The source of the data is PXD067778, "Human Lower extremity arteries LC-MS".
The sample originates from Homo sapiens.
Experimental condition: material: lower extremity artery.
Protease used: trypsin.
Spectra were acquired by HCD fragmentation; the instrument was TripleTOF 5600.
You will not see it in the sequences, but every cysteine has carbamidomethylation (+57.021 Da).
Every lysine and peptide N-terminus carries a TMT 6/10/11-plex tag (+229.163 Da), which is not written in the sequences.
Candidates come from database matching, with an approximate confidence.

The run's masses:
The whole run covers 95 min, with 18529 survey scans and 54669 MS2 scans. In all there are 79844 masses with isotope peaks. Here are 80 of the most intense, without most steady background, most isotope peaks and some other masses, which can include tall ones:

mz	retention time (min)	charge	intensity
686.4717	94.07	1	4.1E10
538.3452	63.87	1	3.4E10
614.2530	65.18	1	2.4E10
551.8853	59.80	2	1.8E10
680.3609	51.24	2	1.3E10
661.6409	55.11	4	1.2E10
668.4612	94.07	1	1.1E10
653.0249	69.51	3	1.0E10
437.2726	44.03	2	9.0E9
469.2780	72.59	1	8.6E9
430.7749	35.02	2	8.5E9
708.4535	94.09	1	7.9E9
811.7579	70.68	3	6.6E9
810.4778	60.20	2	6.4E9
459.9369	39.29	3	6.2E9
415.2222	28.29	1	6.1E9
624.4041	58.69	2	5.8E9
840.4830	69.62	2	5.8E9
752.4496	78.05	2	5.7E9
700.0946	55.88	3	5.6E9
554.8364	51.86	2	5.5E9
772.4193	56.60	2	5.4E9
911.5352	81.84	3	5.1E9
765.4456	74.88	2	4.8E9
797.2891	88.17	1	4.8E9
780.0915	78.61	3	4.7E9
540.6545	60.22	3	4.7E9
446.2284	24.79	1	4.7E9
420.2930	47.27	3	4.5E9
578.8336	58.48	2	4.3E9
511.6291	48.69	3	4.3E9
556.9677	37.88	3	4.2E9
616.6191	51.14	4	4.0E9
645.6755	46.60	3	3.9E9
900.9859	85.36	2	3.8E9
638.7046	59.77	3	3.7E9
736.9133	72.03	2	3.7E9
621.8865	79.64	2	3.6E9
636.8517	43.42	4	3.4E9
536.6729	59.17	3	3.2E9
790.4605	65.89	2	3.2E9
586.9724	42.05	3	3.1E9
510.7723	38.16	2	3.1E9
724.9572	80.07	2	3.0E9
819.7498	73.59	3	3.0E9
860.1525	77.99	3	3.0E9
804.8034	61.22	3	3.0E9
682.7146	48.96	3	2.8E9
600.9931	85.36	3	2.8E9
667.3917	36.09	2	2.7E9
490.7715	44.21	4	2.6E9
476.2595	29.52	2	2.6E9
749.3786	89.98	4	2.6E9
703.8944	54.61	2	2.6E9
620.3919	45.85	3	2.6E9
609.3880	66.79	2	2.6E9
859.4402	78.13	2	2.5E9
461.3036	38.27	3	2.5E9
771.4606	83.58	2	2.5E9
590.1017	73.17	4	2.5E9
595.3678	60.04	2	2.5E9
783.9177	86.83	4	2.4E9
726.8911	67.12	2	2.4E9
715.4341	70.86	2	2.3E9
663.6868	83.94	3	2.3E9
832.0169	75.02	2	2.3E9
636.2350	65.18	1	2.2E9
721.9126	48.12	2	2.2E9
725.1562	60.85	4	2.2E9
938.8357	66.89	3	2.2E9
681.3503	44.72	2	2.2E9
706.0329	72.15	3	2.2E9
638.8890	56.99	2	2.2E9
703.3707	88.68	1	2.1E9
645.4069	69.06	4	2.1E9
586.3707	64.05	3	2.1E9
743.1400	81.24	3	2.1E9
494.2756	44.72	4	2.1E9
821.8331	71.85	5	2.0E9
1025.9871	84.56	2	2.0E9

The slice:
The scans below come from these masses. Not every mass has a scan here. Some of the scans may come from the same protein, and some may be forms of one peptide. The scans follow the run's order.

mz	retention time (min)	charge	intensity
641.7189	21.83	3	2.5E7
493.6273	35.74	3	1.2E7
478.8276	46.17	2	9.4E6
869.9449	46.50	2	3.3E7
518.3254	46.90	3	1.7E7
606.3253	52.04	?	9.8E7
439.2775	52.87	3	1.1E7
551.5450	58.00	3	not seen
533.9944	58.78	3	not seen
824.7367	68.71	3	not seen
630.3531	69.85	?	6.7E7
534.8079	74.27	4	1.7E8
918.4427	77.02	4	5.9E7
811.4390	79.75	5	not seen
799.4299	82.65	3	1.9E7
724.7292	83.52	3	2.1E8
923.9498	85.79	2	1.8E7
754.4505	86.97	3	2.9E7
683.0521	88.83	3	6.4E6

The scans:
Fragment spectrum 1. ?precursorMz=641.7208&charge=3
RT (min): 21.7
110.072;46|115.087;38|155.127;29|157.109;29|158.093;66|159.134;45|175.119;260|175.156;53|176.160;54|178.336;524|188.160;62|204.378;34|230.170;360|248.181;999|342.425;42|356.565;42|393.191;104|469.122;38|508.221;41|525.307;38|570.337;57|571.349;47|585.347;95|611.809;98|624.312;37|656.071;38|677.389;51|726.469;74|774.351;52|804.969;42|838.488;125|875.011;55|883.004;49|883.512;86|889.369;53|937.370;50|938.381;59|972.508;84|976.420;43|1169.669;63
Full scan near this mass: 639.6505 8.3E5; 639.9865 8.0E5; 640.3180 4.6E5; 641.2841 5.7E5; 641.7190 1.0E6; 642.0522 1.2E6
Labelled peaks: nothing assigned
Best candidate: no reliable match

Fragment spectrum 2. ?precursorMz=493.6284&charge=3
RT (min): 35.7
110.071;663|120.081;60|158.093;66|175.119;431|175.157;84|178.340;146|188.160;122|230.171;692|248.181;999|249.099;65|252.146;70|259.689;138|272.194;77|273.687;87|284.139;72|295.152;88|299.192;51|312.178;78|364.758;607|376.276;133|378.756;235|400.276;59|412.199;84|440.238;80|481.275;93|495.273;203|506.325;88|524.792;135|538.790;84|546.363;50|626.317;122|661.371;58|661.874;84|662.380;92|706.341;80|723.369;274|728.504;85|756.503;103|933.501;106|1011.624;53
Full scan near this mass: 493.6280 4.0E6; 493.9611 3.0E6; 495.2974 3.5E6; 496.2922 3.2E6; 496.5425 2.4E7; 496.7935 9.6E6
Labelled peaks: nothing assigned
Best candidate: not identified

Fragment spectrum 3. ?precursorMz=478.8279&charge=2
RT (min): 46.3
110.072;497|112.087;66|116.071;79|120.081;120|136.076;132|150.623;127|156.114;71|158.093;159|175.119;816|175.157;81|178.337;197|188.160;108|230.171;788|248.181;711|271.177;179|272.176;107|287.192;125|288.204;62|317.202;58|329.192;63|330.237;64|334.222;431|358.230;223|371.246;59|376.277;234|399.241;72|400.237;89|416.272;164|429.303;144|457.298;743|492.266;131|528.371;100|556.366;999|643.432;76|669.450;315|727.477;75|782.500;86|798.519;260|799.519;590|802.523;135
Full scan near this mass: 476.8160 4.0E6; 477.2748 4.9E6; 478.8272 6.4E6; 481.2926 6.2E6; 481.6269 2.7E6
Labelled peaks: 175.119 -> y1, 288.204 -> y2, 287.192 -> b1, 358.230 -> b2, 457.298 -> b3, 556.366 -> b4, 669.450 -> b5, 158.093 -> y1-NH3, 271.177 -> y2-NH3, 330.237 -> a2, 429.303 -> a3, 528.371 -> a4, 112.087 -> Imm-R-NH3, 230.171 -> whole tag
Best candidate: GAVVILR
Est. probability: 0.99
Not ruled out: none in contention
Protein: Integrin alpha-7 (ITGA7, Q13683)

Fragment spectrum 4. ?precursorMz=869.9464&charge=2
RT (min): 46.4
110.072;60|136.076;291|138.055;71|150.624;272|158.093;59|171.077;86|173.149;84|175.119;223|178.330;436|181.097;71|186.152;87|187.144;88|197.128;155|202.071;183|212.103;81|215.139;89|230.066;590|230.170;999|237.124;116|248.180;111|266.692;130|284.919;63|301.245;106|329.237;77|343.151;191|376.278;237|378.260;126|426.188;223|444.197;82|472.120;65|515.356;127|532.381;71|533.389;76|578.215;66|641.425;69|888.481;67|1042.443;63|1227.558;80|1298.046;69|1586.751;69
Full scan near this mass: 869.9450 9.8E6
Labelled peaks: nothing assigned
Best candidate: no confident match

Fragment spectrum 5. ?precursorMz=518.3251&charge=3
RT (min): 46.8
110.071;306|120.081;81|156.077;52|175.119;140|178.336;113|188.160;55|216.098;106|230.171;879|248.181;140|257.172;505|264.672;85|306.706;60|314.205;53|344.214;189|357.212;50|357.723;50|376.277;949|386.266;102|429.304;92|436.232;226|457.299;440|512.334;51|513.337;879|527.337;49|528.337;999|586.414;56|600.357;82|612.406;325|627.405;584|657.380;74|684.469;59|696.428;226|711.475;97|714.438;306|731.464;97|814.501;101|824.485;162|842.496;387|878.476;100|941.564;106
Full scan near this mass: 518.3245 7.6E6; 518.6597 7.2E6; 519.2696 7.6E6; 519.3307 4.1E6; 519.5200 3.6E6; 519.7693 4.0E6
Labelled peaks: 376.277 -> y1, 513.337 -> y2, 257.172 -> y2^2, 612.406 -> y3, 306.706 -> y3^2, 711.475 -> y4, 344.214 -> b1, 457.299 -> b2, 528.337 -> b3, 627.405 -> b4, 714.438 -> b5, 842.496 -> b6, 941.564 -> b7, 696.428 -> b5-H2O, 824.485 -> b6-H2O, 429.304 -> a2, 814.501 -> a6, 216.098 -> int SQ, 110.071 -> Imm-H, 230.171 -> whole tag
Best candidate: NLAVSQVVHK
Est. probability: 0.99
Not ruled out: none in contention
Protein: Alpha-1-antichymotrypsin (SERPINA3, P01011)

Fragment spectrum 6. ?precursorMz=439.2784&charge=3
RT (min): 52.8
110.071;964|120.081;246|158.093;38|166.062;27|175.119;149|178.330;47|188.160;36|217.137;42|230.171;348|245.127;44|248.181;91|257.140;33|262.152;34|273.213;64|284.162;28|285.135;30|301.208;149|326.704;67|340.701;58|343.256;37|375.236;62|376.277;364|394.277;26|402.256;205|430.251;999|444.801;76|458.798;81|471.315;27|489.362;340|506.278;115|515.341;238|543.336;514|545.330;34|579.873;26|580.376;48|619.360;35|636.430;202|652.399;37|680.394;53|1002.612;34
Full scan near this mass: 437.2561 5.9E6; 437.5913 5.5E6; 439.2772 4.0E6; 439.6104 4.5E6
Labelled peaks: 376.277 -> y1, 489.362 -> y2, 636.430 -> y3, 301.208 -> b1, 430.251 -> b2, 543.336 -> b3, 680.394 -> b4, 340.701 -> b4^2, 273.213 -> a1, 402.256 -> a2, 515.341 -> a3, 652.399 -> a4, 257.140 -> int HF-CO, 285.135 -> int HF, 110.071 -> Imm-H, 120.081 -> Imm-F, 230.171 -> whole tag
Best candidate: AEIHFLK
Est. probability: 0.99
Not ruled out: none in contention
Protein: Integrin alpha-7 (ITGA7, Q13683)

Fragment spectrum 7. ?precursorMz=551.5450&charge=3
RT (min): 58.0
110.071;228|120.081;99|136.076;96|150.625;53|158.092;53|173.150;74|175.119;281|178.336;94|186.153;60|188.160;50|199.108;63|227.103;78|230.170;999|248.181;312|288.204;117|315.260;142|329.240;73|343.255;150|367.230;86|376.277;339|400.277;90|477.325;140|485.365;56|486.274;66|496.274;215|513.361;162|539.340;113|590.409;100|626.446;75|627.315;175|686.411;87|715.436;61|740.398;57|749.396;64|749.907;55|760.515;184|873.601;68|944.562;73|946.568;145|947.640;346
Labelled peaks: nothing assigned
Best candidate: unknown

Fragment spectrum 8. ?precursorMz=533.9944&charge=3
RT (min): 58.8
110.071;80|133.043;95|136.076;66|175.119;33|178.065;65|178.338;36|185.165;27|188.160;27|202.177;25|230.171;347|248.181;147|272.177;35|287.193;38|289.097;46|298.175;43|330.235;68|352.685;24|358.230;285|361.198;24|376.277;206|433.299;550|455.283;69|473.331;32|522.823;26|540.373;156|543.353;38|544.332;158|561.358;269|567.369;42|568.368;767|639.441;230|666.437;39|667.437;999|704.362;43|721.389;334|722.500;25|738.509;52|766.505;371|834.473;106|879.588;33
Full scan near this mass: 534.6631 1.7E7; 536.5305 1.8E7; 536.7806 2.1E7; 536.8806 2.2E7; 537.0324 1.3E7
Labelled peaks: 376.277 -> y1, 433.299 -> y2, 561.358 -> y3, 721.389 -> y4, 361.198 -> y4^2, 834.473 -> y5, 287.193 -> b1, 358.230 -> b2, 455.283 -> b3, 568.368 -> b4, 667.437 -> b5, 766.505 -> b6, 879.588 -> b7, 544.332 -> y3-NH3, 704.362 -> y4-NH3, 352.685 -> y4-NH3^2, 330.235 -> a2, 540.373 -> a4, 639.441 -> a5, 738.509 -> a6, 289.097 -> int CQ, 133.043 -> Imm-C(cam), 230.171 -> whole tag
Best candidate: GAPLVVICQGK
Est. probability: 0.99
Not ruled out: none in contention
Protein: Dihydropyrimidinase-related protein 3 (DPYSL3, Q14195)

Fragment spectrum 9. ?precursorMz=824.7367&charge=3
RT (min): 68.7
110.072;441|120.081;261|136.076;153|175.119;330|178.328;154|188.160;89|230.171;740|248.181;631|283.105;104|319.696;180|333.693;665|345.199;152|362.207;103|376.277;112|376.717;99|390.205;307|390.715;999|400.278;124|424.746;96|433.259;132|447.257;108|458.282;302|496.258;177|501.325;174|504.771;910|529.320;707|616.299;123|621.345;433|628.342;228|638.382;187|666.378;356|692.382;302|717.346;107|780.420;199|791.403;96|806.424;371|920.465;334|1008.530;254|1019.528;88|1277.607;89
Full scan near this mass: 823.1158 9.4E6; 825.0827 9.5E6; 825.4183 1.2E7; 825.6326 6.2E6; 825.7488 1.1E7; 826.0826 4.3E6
Labelled peaks: nothing assigned
Best candidate: none found
Seems to contain ions of: DLYANNVLSGGTTM[Oxidation]YPGIADR [z=3] - 175.119 -> y1, 458.282 -> b2, 621.345 -> b3, 628.342 -> y6, 692.382 -> b4, 791.403 -> y7, 806.424 -> b5, 920.465 -> b6

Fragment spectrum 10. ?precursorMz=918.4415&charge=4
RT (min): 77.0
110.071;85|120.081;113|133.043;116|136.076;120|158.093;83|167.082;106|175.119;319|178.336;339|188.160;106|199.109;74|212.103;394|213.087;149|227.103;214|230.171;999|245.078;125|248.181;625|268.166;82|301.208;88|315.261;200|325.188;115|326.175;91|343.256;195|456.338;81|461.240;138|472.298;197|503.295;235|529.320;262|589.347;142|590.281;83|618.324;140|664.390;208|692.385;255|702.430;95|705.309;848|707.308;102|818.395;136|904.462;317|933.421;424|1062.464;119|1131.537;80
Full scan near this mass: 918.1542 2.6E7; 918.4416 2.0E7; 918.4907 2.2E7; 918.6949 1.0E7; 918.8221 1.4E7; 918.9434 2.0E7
Labelled peaks: nothing assigned
Best candidate: none found

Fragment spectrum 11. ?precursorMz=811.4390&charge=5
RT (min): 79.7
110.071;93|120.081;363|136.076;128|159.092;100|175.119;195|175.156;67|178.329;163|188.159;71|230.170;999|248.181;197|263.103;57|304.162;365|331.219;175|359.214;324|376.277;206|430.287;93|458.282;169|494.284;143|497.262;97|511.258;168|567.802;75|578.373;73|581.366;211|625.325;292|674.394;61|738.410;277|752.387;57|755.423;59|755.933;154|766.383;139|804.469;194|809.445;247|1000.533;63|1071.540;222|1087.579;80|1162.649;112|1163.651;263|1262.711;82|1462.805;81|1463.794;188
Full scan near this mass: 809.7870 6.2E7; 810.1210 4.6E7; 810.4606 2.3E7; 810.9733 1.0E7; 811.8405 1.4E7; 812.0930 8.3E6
Labelled peaks: 376.277 -> y1, 578.373 -> y3, 804.469 -> y5, 581.366 -> y6^2, 674.394 -> y8^2, 755.933 -> y9^2, 331.219 -> b1, 494.284 -> b2, 625.325 -> b3, 738.410 -> b4, 809.445 -> b5, 1071.540 -> b7, 263.103 -> int FD, 120.081 -> Imm-F, 136.076 -> Imm-Y, 159.092 -> Imm-W, 230.170 -> whole tag
Best candidate: TYMLAFDVNDEKNWGLSVYADKPETTK as its M+1 isotope
Est. probability: 0.98
Not ruled out: none in contention
Protein: Alpha-1-acid glycoprotein 1 (ORM1, P02763)

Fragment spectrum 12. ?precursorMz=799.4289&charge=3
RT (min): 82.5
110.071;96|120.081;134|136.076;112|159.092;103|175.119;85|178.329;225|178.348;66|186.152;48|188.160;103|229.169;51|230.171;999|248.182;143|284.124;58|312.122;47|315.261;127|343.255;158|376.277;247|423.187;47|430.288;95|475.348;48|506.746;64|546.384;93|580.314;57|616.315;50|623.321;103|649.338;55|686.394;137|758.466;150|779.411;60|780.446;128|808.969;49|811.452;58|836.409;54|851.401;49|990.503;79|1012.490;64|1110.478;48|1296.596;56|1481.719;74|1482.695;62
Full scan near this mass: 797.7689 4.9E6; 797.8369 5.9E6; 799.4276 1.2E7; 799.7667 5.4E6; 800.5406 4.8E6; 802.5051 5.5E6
Labelled peaks: 376.277 -> y1, 475.348 -> y2, 546.384 -> y3, 758.466 -> y5, 623.321 -> y15^3, 343.255 -> b1, 430.288 -> b2, 990.503 -> b8, 315.261 -> a1, 284.124 -> int PDA, 159.092 -> Imm-W, 230.171 -> whole tag
Best candidate: ISVGSDSDLVIWDPDAVK, carrying a sodium ion in place of a proton (+21.982 Da) at an undetermined site
Est. probability: 0.40
Not ruled out: none in contention
Protein: Dihydropyrimidinase-related protein 3 (DPYSL3, Q14195), if the peptide is right

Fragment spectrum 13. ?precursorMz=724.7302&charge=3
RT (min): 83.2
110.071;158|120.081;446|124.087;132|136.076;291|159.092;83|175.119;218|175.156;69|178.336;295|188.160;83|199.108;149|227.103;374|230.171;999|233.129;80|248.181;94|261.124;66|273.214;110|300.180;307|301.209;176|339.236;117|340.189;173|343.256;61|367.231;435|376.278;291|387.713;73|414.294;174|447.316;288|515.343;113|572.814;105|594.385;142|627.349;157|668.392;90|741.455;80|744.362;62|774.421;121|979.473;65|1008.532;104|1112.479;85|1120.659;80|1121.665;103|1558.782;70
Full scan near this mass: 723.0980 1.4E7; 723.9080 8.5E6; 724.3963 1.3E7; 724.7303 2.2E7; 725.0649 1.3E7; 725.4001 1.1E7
Labelled peaks: 376.278 -> y1, 447.316 -> y2, 1558.782 -> y11, 301.209 -> b1, 414.294 -> b2, 515.343 -> b3, 273.214 -> a1, 120.081 -> Imm-F, 230.171 -> whole tag
Best candidate: ALTVPELTQQMFDAK with a sodium ion in place of a proton (+21.982 Da) (unlocalised)
Est. probability: 0.40
Not ruled out: none in contention
Protein: Tubulin beta-4B chain (TUBB4B, P68371) (or a close relative), if the peptide is right

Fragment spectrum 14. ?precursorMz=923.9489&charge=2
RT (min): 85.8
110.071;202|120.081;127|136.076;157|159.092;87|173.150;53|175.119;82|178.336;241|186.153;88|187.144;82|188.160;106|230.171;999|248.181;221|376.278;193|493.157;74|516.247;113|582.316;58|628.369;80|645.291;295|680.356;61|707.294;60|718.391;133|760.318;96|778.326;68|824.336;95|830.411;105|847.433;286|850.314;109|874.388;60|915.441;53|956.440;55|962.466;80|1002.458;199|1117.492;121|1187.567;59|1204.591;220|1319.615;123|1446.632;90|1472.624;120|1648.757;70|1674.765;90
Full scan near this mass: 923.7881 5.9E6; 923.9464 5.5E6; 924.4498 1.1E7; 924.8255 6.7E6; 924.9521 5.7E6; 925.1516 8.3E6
Labelled peaks: nothing assigned
Best candidate: none found

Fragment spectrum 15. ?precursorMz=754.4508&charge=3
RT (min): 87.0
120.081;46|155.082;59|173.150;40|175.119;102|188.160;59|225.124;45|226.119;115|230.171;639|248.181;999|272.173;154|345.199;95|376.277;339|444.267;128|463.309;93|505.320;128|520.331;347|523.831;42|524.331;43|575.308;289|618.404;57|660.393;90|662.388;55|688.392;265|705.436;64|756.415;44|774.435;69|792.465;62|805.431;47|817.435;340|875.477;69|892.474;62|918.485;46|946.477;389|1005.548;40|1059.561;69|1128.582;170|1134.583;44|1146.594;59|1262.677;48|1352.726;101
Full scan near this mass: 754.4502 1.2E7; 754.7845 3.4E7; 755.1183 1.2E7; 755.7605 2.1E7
Labelled peaks: 376.277 -> y1, 463.309 -> y2, 688.392 -> y10^2, 345.199 -> b1, 230.171 -> whole tag
Best candidate: DLAKEIRLSENASK
Est. probability: 0.50
Not ruled out: none in contention
Protein: Lysine-specific demethylase PHF2 (PHF2, O75151), if the peptide is right

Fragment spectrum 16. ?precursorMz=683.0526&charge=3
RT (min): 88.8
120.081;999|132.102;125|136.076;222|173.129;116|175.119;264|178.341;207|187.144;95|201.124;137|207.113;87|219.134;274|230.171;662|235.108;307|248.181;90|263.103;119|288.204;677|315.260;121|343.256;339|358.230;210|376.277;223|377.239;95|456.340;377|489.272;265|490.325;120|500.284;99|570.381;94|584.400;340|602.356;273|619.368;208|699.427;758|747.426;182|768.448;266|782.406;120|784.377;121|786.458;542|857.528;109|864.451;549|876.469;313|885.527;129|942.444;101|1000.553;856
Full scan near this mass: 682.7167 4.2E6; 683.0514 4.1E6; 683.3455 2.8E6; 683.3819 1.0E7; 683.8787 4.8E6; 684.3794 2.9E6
Labelled peaks: nothing assigned
Best candidate: not identified

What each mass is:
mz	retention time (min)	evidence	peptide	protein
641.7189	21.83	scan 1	no label	-
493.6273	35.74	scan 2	no label	-
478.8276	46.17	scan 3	GAVVILR	ITGA7
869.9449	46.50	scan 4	no label	-
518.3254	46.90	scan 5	NLAVSQVVHK	SERPINA3
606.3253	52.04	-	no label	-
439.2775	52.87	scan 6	AEIHFLK	ITGA7
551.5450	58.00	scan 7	no label	-
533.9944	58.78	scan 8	GAPLVVICQGK	DPYSL3
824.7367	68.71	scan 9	no label	-
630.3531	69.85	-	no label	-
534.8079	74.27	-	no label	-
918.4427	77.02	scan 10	no label	-
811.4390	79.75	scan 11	TYMLAFDVNDEKNWGLSVYADKPETTK as its M+1 isotope	ORM1
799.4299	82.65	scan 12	ISVGSDSDLVIWDPDAVK + a sodium ion in place of a proton (+21.982 Da) (site open) (only a guess)	DPYSL3, if the peptide is right
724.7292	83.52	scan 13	ALTVPELTQQMFDAK + a sodium ion in place of a proton (+21.982 Da) (site open) (only a guess)	TUBB4B (or a close relative), if the peptide is right
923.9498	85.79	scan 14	no label	-
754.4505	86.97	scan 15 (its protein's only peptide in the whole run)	DLAKEIRLSENASK (uncertain)	PHF2, if the peptide is right (rests on one peptide)
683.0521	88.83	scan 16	no label	-

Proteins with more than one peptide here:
- Scans 3 and 6: 2 peptides of Integrin alpha-7 (ITGA7, Q13683). These scans cover residues 336-342 and 672-678 of its 1181 residues.